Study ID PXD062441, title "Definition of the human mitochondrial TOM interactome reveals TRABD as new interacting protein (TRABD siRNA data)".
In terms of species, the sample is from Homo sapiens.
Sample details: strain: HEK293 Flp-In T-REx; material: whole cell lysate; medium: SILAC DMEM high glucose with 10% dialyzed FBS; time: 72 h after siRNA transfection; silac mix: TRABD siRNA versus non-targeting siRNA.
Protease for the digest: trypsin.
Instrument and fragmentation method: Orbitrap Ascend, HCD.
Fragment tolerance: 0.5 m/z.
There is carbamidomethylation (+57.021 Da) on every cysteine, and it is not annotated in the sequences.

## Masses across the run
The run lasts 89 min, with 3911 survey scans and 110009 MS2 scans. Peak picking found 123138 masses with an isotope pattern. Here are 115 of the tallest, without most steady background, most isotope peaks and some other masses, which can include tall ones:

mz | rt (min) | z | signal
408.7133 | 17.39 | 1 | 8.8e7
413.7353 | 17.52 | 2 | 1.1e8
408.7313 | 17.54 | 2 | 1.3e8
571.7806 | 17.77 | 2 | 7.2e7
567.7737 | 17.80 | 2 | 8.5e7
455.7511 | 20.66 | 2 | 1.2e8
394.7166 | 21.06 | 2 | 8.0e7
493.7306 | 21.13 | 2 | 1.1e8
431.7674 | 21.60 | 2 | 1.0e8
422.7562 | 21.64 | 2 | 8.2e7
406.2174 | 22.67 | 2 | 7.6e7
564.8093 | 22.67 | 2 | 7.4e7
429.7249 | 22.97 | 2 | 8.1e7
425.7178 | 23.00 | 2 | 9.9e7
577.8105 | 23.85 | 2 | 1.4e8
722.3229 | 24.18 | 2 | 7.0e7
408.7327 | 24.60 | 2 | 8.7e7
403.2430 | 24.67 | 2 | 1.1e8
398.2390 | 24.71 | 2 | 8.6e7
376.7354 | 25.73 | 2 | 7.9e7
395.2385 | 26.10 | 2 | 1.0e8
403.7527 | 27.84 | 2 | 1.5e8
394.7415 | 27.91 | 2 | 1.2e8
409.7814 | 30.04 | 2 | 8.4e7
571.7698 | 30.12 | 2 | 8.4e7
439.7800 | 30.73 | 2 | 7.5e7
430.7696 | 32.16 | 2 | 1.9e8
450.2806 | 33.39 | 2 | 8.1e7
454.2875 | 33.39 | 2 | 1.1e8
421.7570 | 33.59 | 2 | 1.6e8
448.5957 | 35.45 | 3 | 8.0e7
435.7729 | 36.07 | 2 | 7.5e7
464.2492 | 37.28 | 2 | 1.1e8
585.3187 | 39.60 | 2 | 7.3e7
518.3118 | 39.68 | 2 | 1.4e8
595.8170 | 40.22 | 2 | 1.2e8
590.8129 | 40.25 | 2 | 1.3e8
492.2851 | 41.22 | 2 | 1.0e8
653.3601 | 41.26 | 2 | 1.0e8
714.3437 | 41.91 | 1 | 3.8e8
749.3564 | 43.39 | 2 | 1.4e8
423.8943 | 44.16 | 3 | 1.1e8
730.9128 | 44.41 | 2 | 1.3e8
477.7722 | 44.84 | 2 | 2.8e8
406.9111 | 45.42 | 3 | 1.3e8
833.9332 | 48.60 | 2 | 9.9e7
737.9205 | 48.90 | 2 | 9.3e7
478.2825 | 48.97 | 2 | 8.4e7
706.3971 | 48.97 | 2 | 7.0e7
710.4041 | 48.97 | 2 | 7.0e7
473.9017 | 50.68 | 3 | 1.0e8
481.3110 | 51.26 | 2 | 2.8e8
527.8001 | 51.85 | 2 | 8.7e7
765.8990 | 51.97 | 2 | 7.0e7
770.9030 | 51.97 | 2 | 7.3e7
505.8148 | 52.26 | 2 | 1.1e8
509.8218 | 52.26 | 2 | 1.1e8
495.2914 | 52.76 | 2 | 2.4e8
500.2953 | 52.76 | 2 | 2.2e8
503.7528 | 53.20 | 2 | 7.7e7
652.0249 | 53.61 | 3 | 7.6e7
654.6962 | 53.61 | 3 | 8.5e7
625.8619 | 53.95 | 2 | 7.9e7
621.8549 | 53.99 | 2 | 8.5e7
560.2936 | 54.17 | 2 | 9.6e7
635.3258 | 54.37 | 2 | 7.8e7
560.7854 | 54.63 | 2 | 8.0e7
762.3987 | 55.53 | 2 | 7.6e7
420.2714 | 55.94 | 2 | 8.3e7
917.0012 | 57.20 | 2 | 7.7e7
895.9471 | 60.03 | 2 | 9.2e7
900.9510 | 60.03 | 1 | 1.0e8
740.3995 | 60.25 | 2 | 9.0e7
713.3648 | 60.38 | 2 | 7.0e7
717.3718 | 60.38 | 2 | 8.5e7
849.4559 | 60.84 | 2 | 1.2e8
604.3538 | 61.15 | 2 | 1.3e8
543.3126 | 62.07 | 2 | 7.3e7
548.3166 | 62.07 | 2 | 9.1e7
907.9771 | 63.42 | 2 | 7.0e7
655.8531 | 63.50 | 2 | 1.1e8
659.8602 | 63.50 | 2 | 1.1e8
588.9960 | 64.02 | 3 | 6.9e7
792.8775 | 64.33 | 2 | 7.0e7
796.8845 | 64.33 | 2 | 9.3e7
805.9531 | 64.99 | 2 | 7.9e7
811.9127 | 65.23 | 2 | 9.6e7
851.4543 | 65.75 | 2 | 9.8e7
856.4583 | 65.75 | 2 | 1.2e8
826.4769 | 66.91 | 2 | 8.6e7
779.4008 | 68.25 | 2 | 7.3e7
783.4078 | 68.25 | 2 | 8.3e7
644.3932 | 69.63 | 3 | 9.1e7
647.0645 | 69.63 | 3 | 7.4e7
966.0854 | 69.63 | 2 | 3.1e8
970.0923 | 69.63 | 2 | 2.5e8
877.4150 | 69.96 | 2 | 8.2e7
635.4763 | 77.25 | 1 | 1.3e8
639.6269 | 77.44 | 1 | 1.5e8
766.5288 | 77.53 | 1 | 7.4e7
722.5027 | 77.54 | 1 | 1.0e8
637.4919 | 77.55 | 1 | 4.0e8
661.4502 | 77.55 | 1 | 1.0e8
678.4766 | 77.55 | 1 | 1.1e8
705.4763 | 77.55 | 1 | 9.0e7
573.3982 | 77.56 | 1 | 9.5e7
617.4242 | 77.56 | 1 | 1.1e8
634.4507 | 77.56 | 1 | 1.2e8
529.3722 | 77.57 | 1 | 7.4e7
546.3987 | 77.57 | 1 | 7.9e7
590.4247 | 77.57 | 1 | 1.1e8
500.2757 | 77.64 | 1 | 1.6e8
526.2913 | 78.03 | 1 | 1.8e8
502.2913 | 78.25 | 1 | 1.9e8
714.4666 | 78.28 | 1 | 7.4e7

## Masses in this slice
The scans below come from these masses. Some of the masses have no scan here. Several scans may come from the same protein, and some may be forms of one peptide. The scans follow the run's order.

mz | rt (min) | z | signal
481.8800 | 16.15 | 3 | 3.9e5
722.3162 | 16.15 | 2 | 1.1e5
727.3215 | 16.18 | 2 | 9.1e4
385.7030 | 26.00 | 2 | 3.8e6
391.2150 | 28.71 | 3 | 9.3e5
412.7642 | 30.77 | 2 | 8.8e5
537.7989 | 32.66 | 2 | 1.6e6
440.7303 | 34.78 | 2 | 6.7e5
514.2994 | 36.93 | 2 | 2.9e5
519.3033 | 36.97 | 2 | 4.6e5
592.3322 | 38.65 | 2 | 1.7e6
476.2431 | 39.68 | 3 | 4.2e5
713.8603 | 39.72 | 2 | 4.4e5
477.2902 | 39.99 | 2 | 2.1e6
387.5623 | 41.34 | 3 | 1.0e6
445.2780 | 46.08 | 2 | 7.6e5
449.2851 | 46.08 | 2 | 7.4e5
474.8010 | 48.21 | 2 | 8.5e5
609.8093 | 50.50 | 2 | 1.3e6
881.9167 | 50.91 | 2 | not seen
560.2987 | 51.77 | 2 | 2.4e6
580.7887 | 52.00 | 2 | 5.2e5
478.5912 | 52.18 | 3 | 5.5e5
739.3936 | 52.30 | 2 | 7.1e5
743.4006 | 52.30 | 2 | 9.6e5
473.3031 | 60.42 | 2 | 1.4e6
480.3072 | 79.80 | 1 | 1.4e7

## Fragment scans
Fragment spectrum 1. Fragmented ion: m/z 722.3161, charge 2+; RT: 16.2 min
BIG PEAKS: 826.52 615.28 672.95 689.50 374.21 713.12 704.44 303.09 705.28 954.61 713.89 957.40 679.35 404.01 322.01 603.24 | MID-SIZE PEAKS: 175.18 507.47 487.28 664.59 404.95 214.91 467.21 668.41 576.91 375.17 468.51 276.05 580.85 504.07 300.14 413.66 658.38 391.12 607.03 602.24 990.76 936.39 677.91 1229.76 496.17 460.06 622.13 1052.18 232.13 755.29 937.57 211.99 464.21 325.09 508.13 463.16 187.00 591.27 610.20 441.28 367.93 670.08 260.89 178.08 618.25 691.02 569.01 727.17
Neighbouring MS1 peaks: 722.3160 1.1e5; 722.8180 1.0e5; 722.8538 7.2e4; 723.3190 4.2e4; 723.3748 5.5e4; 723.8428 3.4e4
Ions assigned: 826.52 -> y7, 615.28 -> y10(2+), 672.95 -> y11(2+), 689.50 -> y6, 374.21 -> y3, 713.12 -> p-18(2+), 303.09 -> y2, 954.61 -> y8, 957.40 -> b8, 175.18 -> y1, 487.28 -> y4, 214.91 -> b2, 602.24 -> y5, 1229.76 -> y10, 755.29 -> b6, 618.25 -> b5
Possible identities:
  VDCDQHSDIAQR - 99%
From: Endoplasmic reticulum resident protein 44 (ERP44, Q9BS26)

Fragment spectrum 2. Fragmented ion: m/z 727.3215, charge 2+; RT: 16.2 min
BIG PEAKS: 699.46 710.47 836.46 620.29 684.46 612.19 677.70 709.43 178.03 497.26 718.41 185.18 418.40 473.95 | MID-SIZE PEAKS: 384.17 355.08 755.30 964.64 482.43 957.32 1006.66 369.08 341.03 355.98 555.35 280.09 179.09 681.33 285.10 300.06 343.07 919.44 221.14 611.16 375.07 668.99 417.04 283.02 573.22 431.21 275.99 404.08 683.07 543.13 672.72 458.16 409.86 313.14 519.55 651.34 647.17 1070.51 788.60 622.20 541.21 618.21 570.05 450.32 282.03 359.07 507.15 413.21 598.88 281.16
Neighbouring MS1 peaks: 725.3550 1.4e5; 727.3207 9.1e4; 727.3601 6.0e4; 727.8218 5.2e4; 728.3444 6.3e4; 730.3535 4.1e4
Relative to scan 1, this peptide measures about 10.01 Da heavier. The peaks in common include that scan's b5, b6 and b8. Shifted by that mass: scan 1's y1 to 185.18, y2 to 313.14, y3 to 384.17, y4 to 497.26, y5 to 612.19.
Ions assigned: 699.46 -> y6, 836.46 -> y7, 620.29 -> y10(2+), 612.19 -> y5, 677.70 -> y11(2+), 497.26 -> y4, 718.41 -> p-18(2+), 185.18 -> y1, 384.17 -> y3, 755.30 -> b6, 964.64 -> y8, 957.32 -> b8, 681.33 -> y6-18, 375.07 -> b3, 313.14 -> y2, 1070.51 -> b9, 618.21 -> b5
Possible identities:
  VDCDQHSDIAQR(+10) - 99%
From: Endoplasmic reticulum resident protein 44 (ERP44, Q9BS26)

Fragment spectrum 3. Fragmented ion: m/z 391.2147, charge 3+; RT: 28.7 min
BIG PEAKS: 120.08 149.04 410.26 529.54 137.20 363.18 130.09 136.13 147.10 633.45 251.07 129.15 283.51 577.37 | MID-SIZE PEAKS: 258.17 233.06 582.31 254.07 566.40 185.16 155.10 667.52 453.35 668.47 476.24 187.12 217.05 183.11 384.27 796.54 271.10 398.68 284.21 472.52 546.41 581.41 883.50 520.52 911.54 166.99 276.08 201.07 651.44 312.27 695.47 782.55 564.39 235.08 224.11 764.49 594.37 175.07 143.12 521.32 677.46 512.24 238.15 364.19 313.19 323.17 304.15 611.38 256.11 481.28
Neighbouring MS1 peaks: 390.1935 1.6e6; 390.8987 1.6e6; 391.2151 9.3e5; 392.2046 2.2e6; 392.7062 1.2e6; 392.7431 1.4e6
Ions assigned: 120.08 -> imm(F), 410.26 -> y4, 529.54 -> y9(2+), 137.20 -> y1-18, 136.13 -> imm(Y), 633.45 -> y6, 155.10 -> y1, 796.54 -> y7, 398.68 -> y7(2+), 546.41 -> y5, 911.54 -> y8
Possible identities:
  LFDYSK(+8)PSAK(+8) - 99%
From: Cleavage stimulation factor subunit 1 (CSTF1, Q05048)

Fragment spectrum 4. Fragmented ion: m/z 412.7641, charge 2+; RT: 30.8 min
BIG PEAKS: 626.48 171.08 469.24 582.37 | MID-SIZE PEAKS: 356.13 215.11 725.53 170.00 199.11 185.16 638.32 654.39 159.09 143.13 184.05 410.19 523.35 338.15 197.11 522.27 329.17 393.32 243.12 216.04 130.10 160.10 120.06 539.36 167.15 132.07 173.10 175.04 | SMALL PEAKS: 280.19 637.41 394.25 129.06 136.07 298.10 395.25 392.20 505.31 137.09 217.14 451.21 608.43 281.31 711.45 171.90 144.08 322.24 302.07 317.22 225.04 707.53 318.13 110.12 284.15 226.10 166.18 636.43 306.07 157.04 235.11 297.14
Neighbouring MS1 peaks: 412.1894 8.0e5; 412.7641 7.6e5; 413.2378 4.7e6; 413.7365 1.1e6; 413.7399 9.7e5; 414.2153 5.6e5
Ions assigned: 626.48 -> y5, 171.08 -> a2, 725.53 -> y6, 199.11 -> b2, 185.16 -> y1, 393.32 -> y3-18, 539.36 -> y4, 167.15 -> y1-18, 608.43 -> y5-18, 707.53 -> y6-18
Possible identities:
  VVSQLLR(+10) - 50%
  VVSQLIR(+10) - 50%
From: Ubiquitin carboxyl-terminal hydrolase 9X (USP9X, Q93008) (or a close relative)

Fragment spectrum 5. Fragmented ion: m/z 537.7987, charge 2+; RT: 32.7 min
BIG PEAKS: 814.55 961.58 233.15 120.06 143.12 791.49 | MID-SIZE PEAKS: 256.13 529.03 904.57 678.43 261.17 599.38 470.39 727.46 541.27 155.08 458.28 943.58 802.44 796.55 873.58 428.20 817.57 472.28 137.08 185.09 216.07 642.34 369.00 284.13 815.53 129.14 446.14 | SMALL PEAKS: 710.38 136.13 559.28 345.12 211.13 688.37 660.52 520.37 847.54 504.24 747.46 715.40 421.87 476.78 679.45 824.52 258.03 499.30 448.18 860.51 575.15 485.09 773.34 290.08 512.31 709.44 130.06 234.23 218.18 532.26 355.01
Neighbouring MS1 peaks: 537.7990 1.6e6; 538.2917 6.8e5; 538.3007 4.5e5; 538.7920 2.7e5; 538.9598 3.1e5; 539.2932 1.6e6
Ions assigned: 814.55 -> y7, 961.58 -> y8, 233.15 -> a2, 120.06 -> imm(F), 791.49 -> a7, 256.13 -> y2, 529.03 -> p-18(2+), 678.43 -> a6, 261.17 -> b2, 599.38 -> y5, 470.39 -> y4, 727.46 -> y6, 155.08 -> y1, 458.28 -> b4-18, 943.58 -> y8-18, 802.44 -> b7-17, 796.55 -> y7-18, 815.53 -> y7 M+1, 710.38 -> y6-17, 688.37 -> b6-18, 709.44 -> y6-18
Possible identities:
  IFSQETLTK(+8) - 99%
From: Prenylcysteine oxidase 1 (PCYOX1, Q9UHG3)

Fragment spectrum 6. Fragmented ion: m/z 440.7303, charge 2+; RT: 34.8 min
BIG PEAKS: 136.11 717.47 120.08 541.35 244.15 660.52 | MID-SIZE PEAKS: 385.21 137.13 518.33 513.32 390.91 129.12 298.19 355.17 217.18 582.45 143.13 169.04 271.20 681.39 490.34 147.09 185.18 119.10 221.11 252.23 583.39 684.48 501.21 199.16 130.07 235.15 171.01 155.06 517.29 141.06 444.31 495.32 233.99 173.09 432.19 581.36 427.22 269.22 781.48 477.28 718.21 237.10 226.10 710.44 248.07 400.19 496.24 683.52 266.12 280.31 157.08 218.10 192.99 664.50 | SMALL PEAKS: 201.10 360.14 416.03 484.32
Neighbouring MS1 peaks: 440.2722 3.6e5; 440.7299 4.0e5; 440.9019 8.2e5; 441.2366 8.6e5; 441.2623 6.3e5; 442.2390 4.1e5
Ions assigned: 717.47 -> y6, 120.08 -> imm(F), 660.52 -> y5, 385.21 -> y3, 513.32 -> y4, 298.19 -> y2, 185.18 -> y1, 221.11 -> b2, 495.32 -> y4-18, 280.31 -> y2-18
Possible identities:
  YGFQSLR(+10) - 99%
From: Prenylcysteine oxidase 1 (PCYOX1, Q9UHG3)

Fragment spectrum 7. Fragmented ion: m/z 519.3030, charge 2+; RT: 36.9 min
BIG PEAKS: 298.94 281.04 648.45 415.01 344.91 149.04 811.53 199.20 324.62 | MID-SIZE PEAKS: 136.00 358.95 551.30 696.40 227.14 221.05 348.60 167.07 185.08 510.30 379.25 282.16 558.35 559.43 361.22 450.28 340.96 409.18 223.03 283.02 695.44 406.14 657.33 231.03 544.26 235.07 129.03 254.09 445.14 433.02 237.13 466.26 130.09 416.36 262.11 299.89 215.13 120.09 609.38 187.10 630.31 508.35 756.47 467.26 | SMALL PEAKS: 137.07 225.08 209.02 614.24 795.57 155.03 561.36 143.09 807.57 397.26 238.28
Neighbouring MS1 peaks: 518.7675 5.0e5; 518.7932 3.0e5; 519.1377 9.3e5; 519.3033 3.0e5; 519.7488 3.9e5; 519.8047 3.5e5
Ions assigned: 648.45 -> y6, 811.53 -> y7, 199.20 -> a2, 324.62 -> y6(2+), 136.00 -> imm(Y), 551.30 -> y5, 227.14 -> b2, 167.07 -> y1-18, 185.08 -> y1, 510.30 -> p-18(2+), 379.25 -> y3, 282.16 -> y2, 361.22 -> y3-18, 450.28 -> y4, 406.14 -> y7(2+), 630.31 -> y6-18, 756.47 -> b7
Possible identities:
  IIYPTAPPR(+10) - 99%
From: Lysophospholipase-like protein 1 (LYPLAL1, Q5VWZ2)

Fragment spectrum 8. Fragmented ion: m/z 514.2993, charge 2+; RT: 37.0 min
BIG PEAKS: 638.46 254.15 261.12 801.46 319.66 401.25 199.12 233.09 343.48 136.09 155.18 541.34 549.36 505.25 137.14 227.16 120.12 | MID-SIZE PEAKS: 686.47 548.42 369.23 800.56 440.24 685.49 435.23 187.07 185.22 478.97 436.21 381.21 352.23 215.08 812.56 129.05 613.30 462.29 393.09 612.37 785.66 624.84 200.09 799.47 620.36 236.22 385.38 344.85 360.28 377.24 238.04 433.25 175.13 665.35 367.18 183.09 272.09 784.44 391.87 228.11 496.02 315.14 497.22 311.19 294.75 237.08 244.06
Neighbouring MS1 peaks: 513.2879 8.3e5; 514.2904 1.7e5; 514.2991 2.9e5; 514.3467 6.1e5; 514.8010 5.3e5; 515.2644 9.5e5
Compared with scan 7, the neutral mass is about 10.01 Da lighter. Shared peaks include scan 7's b2. Moved by the same mass: scan 7's y1 to 175.13, y2 to 272.09, y3 to 369.23, y4 to 440.24, y5 to 541.34.
Ions assigned: 638.46 -> y6, 254.15 -> y2-18, 801.46 -> y7, 319.66 -> y6(2+), 401.25 -> y7(2+), 199.12 -> a2, 136.09 -> imm(Y), 541.34 -> y5, 505.25 -> p-18(2+), 227.16 -> b2, 369.23 -> y3, 440.24 -> y4, 352.23 -> y3-17, 620.36 -> y6-18, 175.13 -> y1, 272.09 -> y2, 784.44 -> y7-17
Possible identities:
  IIYPTAPPR - 99%
From: Lysophospholipase-like protein 1 (LYPLAL1, Q5VWZ2)

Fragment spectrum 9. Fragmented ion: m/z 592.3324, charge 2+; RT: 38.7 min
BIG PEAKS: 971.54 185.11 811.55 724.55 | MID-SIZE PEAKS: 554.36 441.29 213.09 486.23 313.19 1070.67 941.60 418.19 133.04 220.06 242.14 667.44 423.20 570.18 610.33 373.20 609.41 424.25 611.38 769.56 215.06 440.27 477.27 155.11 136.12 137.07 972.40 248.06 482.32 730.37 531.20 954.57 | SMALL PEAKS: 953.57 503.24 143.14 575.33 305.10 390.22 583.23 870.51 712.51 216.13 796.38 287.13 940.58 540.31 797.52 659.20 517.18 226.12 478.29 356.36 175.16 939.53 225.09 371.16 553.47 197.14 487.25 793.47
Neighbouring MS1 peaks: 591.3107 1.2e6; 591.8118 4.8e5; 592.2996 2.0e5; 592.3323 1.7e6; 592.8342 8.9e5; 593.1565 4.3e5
Ions assigned: 971.54 -> y9, 185.11 -> a2, 811.55 -> y8, 724.55 -> y7, 554.36 -> y5, 441.29 -> y4, 213.09 -> b2, 486.23 -> y9(2+), 313.19 -> y3, 1070.67 -> y10, 242.14 -> y2, 667.44 -> y6, 423.20 -> y4-18, 373.20 -> b3, 155.11 -> y1, 972.40 -> y9 M+1, 954.57 -> y9-17, 953.57 -> y9-18, 517.18 -> b5, 225.09 -> y2-17, 793.47 -> y8-18
Possible identities:
  LVCSGLLQASK(+8) - 99%
From: Prenylcysteine oxidase 1 (PCYOX1, Q9UHG3)

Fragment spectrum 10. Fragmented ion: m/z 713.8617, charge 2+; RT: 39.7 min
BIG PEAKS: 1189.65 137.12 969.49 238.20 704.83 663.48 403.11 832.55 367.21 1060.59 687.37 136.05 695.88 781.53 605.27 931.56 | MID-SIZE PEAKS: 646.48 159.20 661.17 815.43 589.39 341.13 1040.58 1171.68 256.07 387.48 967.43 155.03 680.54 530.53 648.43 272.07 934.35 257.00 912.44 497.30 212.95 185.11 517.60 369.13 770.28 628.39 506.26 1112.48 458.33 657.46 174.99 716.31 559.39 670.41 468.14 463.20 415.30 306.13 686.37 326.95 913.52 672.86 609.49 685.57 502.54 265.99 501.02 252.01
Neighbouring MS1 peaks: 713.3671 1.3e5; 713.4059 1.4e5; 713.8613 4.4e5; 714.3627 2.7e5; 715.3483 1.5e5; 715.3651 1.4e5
Ions assigned: 1189.65 -> y9, 137.12 -> y1-18, 238.20 -> b2, 704.83 -> p-18(2+), 663.48 -> y10(2+), 403.11 -> y3, 832.55 -> y6, 367.21 -> b3, 1060.59 -> y8, 931.56 -> y7, 159.20 -> imm(W), 815.43 -> y6-17, 589.39 -> y4, 1171.68 -> b9
Possible identities:
  TK(+8)EEVNEWFTK(+8) - 99%
From: mRNA turnover protein 4 homolog (MRTO4, Q9UKD2)

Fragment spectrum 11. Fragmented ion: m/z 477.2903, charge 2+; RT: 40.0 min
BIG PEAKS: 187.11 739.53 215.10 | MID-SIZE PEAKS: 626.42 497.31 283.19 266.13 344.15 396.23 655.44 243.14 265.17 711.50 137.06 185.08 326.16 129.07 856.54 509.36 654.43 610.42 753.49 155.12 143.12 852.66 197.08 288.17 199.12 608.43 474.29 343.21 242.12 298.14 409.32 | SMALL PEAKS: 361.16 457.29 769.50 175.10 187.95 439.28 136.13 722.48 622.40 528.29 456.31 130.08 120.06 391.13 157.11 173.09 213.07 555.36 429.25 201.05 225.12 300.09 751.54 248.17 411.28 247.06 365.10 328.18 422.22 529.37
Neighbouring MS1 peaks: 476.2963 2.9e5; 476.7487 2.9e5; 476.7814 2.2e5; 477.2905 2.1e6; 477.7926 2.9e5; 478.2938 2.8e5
Ions assigned: 187.11 -> a2, 739.53 -> y6, 215.10 -> b2, 626.42 -> y5, 497.31 -> y4, 283.19 -> y2, 266.13 -> y2-17, 396.23 -> y3, 265.17 -> y2-18, 137.06 -> y1-18, 155.12 -> y1, 197.08 -> b2-18, 608.43 -> y5-18, 457.29 -> b4, 439.28 -> b4-18, 722.48 -> y6-17, 429.25 -> a4, 328.18 -> b3
Possible identities:
  TLLETLQK(+8) - 99%
From: Prenylcysteine oxidase 1 (PCYOX1, Q9UHG3)

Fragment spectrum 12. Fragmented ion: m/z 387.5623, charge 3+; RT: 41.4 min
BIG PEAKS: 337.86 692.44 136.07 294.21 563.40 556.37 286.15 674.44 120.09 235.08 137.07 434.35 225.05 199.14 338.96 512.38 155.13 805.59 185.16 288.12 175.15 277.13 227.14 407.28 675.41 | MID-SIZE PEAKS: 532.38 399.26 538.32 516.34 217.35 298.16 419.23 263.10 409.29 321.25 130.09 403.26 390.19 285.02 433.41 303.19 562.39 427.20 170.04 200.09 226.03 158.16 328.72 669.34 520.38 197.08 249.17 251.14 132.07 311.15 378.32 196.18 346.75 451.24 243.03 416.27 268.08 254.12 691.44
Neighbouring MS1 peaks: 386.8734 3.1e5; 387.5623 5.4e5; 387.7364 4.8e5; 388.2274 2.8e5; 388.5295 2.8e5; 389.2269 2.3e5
Ions assigned: 692.44 -> y5, 563.40 -> y4, 235.08 -> b4(2+), 434.35 -> y3, 155.13 -> y1, 805.59 -> y6, 321.25 -> y2, 403.26 -> y6(2+), 346.75 -> y5(2+)
Possible identities:
  QNLIEELR(+10)K(+8) - 99%
From: mRNA turnover protein 4 homolog (MRTO4, Q9UKD2)

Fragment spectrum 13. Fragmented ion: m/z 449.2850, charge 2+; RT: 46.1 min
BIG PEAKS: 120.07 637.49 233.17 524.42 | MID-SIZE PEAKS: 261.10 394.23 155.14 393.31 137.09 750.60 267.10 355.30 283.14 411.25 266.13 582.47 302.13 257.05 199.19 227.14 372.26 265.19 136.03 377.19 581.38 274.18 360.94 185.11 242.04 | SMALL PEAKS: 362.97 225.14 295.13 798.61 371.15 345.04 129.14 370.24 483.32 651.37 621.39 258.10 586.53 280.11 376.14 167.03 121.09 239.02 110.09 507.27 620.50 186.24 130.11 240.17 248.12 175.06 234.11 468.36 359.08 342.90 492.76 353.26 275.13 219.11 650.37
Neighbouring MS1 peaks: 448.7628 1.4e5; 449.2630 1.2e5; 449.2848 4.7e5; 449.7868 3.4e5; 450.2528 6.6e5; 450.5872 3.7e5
Ions assigned: 637.49 -> y5, 233.17 -> a2, 524.42 -> y4, 261.10 -> b2, 394.23 -> y3-17, 155.14 -> y1, 393.31 -> y3-18, 137.09 -> y1-18, 750.60 -> y6, 283.14 -> y2, 411.25 -> y3, 266.13 -> y2-17, 265.19 -> y2-18, 507.27 -> y4-17
Possible identities:
  FLLLQQK(+8) - 99%
From: WD repeat-containing protein 26 (WDR26, Q9H7D7)

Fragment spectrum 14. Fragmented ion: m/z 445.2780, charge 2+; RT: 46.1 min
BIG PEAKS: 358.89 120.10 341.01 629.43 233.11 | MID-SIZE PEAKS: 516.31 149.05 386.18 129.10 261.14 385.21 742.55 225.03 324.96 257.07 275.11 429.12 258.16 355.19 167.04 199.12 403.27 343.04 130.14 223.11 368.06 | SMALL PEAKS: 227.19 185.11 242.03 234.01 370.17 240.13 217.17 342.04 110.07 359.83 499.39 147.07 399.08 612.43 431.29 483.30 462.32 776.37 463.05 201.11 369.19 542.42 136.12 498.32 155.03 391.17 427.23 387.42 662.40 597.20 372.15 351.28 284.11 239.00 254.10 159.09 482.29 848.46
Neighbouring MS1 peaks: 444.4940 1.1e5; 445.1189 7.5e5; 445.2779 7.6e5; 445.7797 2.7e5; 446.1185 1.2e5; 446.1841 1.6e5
Relative to scan 13, this peptide measures about 8.01 Da lighter. Recurring here: that scan's b2. Shifted by that mass: scan 13's y1 to 147.07, y2 to 275.11, y3 to 403.27, y4 to 516.31, y5 to 629.43.
Ions assigned: 629.43 -> y5, 233.11 -> a2, 516.31 -> y4, 386.18 -> y3-17, 129.10 -> y1-18, 261.14 -> b2, 385.21 -> y3-18, 742.55 -> y6, 275.11 -> y2, 403.27 -> y3, 499.39 -> y4-17, 147.07 -> y1, 612.43 -> y5-17, 498.32 -> y4-18
Possible identities:
  FLLLQQK - 99%
From: WD repeat-containing protein 26 (WDR26, Q9H7D7)

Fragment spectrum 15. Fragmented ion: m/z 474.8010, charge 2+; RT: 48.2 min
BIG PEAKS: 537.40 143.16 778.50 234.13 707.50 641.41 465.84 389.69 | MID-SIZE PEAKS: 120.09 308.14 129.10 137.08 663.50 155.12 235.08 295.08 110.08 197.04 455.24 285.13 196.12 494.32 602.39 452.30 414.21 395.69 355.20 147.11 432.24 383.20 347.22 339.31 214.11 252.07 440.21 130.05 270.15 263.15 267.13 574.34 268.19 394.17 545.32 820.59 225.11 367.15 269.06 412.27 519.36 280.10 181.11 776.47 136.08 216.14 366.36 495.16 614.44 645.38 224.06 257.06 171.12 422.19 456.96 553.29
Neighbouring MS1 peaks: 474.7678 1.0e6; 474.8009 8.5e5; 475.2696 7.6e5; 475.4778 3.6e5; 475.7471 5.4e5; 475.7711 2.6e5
Ions assigned: 537.40 -> y5, 707.50 -> y7, 465.84 -> p-18(2+), 137.08 -> y1-18, 663.50 -> b7-18, 155.12 -> y1, 339.31 -> y3, 214.11 -> a2, 440.21 -> y4, 820.59 -> y8, 225.11 -> b2-17, 412.27 -> b4, 519.36 -> y5-18, 776.47 -> b8-18, 224.06 -> b2-18, 422.19 -> y4-18
Possible identities:
  QLGLPTALK(+8) - 99%
From: mRNA turnover protein 4 homolog (MRTO4, Q9UKD2)

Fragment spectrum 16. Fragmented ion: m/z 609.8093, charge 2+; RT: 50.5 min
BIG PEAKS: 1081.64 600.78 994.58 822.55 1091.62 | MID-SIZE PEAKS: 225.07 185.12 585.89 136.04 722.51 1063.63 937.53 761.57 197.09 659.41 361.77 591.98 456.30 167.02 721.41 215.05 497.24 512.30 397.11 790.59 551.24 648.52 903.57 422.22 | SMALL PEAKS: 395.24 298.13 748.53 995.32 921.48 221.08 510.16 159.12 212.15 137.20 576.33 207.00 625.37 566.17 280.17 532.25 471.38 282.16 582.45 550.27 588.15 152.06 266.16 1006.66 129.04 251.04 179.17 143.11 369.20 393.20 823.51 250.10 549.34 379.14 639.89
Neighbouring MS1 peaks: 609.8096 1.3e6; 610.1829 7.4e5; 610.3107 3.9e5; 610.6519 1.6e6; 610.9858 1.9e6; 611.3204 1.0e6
Ions assigned: 1081.64 -> y9, 600.78 -> p-18(2+), 994.58 -> y8, 822.55 -> y6, 225.07 -> b2, 185.12 -> y1, 136.04 -> imm(Y), 1063.63 -> y9-18, 937.53 -> y7, 197.09 -> a2, 659.41 -> y5, 167.02 -> y1-18, 512.30 -> y4, 397.11 -> b4, 298.13 -> y2, 921.48 -> b8, 207.00 -> b2-18, 280.17 -> y2-18, 282.16 -> b3, 369.20 -> a4, 393.20 -> y3-18, 823.51 -> y6 M+1, 379.14 -> b4-18
Possible identities:
  HSGDYFTLLR(+10) - 99%
From: Ubiquitin carboxyl-terminal hydrolase 9X (USP9X, Q93008)

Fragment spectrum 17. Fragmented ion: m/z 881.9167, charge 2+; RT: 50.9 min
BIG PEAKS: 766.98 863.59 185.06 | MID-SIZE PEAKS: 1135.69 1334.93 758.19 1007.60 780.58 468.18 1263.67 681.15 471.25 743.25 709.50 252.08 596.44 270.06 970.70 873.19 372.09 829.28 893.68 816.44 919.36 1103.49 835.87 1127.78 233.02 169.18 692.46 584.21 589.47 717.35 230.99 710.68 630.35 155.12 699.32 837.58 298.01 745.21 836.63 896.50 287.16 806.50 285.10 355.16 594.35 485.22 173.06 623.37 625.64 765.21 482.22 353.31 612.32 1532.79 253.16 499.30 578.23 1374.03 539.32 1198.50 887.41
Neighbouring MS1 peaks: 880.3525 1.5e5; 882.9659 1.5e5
Ions assigned: 185.06 -> y1, 758.19 -> b7-17, 873.19 -> p-18(2+), 816.44 -> y7, 1103.49 -> y10, 589.47 -> y5, 717.35 -> y6, 699.32 -> y6-18, 355.16 -> y3, 887.41 -> y8
Possible identities:
  LGMENDDTAVQYAIGR(+10) - 90%
From: Cleavage stimulation factor subunit 1 (CSTF1, Q05048)

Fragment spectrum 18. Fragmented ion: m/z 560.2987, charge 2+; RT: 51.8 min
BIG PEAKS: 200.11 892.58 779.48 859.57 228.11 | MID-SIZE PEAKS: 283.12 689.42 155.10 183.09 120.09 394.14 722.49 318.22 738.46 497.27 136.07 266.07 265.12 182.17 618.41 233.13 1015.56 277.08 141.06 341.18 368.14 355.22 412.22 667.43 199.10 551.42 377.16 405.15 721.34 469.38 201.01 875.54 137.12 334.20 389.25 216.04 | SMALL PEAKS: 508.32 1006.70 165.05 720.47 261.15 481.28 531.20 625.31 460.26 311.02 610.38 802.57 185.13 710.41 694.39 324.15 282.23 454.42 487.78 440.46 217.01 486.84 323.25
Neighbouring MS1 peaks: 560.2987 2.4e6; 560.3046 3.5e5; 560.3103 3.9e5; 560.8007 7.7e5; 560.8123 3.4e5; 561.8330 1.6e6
Ions assigned: 200.11 -> a2, 892.58 -> y7, 779.48 -> y6, 228.11 -> b2, 283.12 -> y2, 155.10 -> y1, 120.09 -> imm(F), 394.14 -> y3-18, 722.49 -> y5, 136.07 -> imm(Y), 266.07 -> y2-17, 265.12 -> y2-18, 341.18 -> b3, 412.22 -> y3, 551.42 -> p-18(2+), 324.15 -> b3-17, 323.25 -> b3-18
Possible identities:
  NIIGYFEQK(+8) - 99%
From: Endoplasmic reticulum resident protein 44 (ERP44, Q9BS26)

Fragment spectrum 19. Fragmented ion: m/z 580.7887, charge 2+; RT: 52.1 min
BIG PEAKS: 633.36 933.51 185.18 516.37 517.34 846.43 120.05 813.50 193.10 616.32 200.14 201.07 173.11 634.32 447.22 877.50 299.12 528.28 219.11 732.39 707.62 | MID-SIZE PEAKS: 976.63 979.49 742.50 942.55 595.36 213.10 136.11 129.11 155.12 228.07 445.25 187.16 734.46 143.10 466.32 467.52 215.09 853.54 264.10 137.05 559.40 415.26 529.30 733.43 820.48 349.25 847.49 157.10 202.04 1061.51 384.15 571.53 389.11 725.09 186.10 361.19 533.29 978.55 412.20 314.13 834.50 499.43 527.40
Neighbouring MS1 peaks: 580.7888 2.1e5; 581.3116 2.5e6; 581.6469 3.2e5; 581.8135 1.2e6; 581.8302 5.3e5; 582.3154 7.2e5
Ions assigned: 633.36 -> y4, 933.51 -> y7, 185.18 -> y1, 846.43 -> y6, 120.05 -> imm(F), 616.32 -> y4-17, 200.14 -> a3, 634.32 -> y4 M+1, 447.22 -> y3, 528.28 -> b6, 732.39 -> y5, 976.63 -> b9, 228.07 -> b3, 733.43 -> y5 M+1, 847.49 -> y6 M+1, 412.20 -> b5-17
Possible identities:
  GGISNVWFDR(+10) - 99%
From: Lysophospholipase-like protein 1 (LYPLAL1, Q5VWZ2)

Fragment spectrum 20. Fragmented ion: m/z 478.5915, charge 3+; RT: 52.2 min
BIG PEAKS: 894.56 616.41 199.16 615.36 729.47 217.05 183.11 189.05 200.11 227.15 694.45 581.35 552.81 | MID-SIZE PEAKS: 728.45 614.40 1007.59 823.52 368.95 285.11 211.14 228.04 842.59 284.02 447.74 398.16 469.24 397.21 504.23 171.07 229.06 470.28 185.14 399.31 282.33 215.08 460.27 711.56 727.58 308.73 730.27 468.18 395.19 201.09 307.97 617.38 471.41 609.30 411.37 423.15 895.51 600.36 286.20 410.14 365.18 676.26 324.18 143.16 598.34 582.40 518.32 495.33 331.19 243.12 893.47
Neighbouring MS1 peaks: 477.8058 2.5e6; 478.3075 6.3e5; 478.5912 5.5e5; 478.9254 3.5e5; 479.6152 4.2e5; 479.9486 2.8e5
Ions assigned: 894.56 -> y8, 616.41 -> b12-18(2+), 199.16 -> b2-18, 217.05 -> b2, 189.05 -> a2, 694.45 -> y6, 581.35 -> y5, 552.81 -> y10(2+), 1007.59 -> y9, 823.52 -> y7, 368.95 -> y10(3+), 447.74 -> y8(2+), 504.23 -> y9(2+), 185.14 -> y1, 609.30 -> y11(2+), 423.15 -> y3, 895.51 -> y8 M+1, 600.36 -> y11-18(2+), 582.40 -> y5 M+1, 495.33 -> y9-18(2+)
Possible identities:
  SELPIAELTGHTR(+10) - 99%
From: WD repeat-containing protein 26 (WDR26, Q9H7D7)

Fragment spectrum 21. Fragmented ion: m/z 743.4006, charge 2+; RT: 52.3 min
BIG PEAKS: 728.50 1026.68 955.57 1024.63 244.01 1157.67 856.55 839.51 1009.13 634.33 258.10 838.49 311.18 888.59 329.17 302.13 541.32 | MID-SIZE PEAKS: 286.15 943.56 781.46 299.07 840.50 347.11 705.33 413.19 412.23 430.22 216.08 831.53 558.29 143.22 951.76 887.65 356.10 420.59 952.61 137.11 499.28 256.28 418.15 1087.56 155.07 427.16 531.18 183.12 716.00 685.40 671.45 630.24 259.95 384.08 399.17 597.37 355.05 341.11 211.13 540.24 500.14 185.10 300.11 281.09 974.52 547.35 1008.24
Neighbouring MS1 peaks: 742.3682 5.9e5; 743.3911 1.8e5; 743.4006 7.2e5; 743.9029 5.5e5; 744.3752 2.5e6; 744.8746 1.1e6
Ions assigned: 728.50 -> y6, 1026.68 -> y9, 955.57 -> y8, 1157.67 -> y10, 856.55 -> y7, 839.51 -> y7-17, 311.18 -> b3-18, 329.17 -> b3, 302.13 -> y2, 541.32 -> y4-17, 840.50 -> y7-17 M+1, 412.23 -> y3-18, 430.22 -> y3, 558.29 -> y4, 137.11 -> y1-18, 155.07 -> y1, 531.18 -> b5, 183.12 -> b2-18, 671.45 -> y5, 630.24 -> b6
Possible identities:
  LSQMAVQGLQQFK(+8) - 99%
From: Translocation protein SEC63 homolog (SEC63, Q9UGP8)

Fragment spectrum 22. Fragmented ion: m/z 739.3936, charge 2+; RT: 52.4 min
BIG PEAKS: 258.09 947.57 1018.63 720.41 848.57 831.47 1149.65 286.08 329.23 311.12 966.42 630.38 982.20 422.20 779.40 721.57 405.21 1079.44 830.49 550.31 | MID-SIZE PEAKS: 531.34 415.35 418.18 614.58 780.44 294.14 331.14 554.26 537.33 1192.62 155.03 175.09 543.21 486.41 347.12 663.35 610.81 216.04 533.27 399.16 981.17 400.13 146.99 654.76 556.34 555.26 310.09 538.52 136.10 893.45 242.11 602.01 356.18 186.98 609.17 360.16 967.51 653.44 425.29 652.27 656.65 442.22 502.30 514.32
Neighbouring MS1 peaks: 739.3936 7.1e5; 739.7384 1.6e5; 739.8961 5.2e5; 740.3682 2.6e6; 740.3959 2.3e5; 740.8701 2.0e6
Compared with scan 21, the neutral mass is about 8.01 Da lighter. Shared peaks include scan 21's b3, b5 and b6. Moved by the same mass: scan 21's y2 to 294.14, y3 to 422.20, y4 to 550.31, y5 to 663.35, y6 to 720.41.
Ions assigned: 947.57 -> y8, 1018.63 -> y9, 720.41 -> y6, 848.57 -> y7, 831.47 -> y7-17, 1149.65 -> y10, 329.23 -> b3, 311.12 -> b3-18, 630.38 -> b6, 422.20 -> y3, 721.57 -> y6 M+1, 405.21 -> y3-17, 550.31 -> y4, 531.34 -> b5, 294.14 -> y2, 663.35 -> y5, 533.27 -> y4-17, 442.22 -> b4-18, 514.32 -> b5-17
Possible identities:
  LSQMAVQGLQQFK - 99%
From: Translocation protein SEC63 homolog (SEC63, Q9UGP8)

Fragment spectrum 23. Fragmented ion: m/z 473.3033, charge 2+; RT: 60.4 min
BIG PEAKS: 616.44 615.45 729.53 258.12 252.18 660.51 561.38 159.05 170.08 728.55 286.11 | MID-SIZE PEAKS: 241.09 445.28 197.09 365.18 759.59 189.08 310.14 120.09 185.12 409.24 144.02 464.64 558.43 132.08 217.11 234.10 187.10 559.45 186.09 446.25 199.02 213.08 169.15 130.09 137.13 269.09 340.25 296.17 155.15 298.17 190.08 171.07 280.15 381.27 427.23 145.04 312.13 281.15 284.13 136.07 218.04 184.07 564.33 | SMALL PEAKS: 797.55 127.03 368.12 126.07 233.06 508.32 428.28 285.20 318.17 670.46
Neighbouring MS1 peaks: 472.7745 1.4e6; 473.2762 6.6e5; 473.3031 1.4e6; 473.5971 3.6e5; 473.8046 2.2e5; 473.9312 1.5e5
Ions assigned: 258.12 -> a2, 252.18 -> y2, 660.51 -> y6, 561.38 -> y5, 286.11 -> b2, 365.18 -> y3, 759.59 -> y7, 234.10 -> y2-18, 137.13 -> y1-18, 155.15 -> y1
Possible identities:
  WVVPVLPK(+8) - 99%
From: Ubiquitin carboxyl-terminal hydrolase 9X (USP9X, Q93008) (or a close relative)

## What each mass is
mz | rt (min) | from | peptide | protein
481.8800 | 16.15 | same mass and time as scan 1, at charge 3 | VDCDQHSDIAQR | ERP44
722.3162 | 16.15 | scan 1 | VDCDQHSDIAQR | ERP44
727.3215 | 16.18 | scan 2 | VDCDQHSDIAQR(+10) | ERP44
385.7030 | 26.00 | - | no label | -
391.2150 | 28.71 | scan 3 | LFDYSK(+8)PSAK(+8) | CSTF1
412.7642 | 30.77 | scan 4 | VVSQLLR(+10) (I or L uncertain) | USP9X (or a close relative)
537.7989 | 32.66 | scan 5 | IFSQETLTK(+8) | PCYOX1
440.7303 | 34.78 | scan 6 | YGFQSLR(+10) | PCYOX1
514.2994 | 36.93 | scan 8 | IIYPTAPPR | LYPLAL1
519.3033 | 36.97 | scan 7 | IIYPTAPPR(+10) | LYPLAL1
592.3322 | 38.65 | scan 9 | LVCSGLLQASK(+8) | PCYOX1
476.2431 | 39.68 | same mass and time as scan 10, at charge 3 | TK(+8)EEVNEWFTK(+8) | MRTO4
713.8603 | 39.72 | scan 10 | TK(+8)EEVNEWFTK(+8) | MRTO4
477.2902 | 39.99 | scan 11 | TLLETLQK(+8) | PCYOX1
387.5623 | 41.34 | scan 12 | QNLIEELR(+10)K(+8) | MRTO4
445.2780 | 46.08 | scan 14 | FLLLQQK | WDR26
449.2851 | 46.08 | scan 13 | FLLLQQK(+8) | WDR26
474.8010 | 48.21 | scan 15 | QLGLPTALK(+8) | MRTO4
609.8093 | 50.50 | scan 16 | HSGDYFTLLR(+10) | USP9X
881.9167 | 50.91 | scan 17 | LGMENDDTAVQYAIGR(+10) | CSTF1
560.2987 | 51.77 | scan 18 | NIIGYFEQK(+8) | ERP44
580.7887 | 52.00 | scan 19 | GGISNVWFDR(+10) | LYPLAL1
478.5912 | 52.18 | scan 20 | SELPIAELTGHTR(+10) | WDR26
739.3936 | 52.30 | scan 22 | LSQMAVQGLQQFK | SEC63
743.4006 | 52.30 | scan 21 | LSQMAVQGLQQFK(+8) | SEC63
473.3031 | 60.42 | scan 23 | WVVPVLPK(+8) | USP9X (or a close relative)
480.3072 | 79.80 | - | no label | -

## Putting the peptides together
- Scans 1, 2 and 18: 2 peptides of Endoplasmic reticulum resident protein 44 (ERP44, Q9BS26). These scans cover residues 90-101 and 162-170 of its 406 residues.
- Scans 3 and 17: 2 peptides of Cleavage stimulation factor subunit 1 (CSTF1, Q05048). These scans cover residues 56-71 and 199-208 of its 431 residues.
- Scans 4, 16 and 23: 3 peptides of Ubiquitin carboxyl-terminal hydrolase 9X (USP9X, Q93008). These scans cover residues 84-91, 1371-1380 and 2231-2237 of its 2554 residues. 2 of the peptides could also come from a close relative.
- Scans 5, 6, 9 and 11: 4 peptides of Prenylcysteine oxidase 1 (PCYOX1, Q9UHG3). These scans cover residues 145-151, 198-205, 256-266 and 407-415 of its 505 residues.
- Scans 7, 8 and 19: 2 peptides of Lysophospholipase-like protein 1 (LYPLAL1, Q5VWZ2). These scans cover residues 56-64 and 71-80 of its 237 residues.
- Scans 10, 12 and 15: 3 peptides of mRNA turnover protein 4 homolog (MRTO4, Q9UKD2). These scans cover residues 24-32, 108-118 and 155-163 of its 239 residues.
- Scans 13, 14 and 20: 2 peptides of WD repeat-containing protein 26 (WDR26, Q9H7D7). These scans cover residues 213-219 and 602-614 of its 661 residues.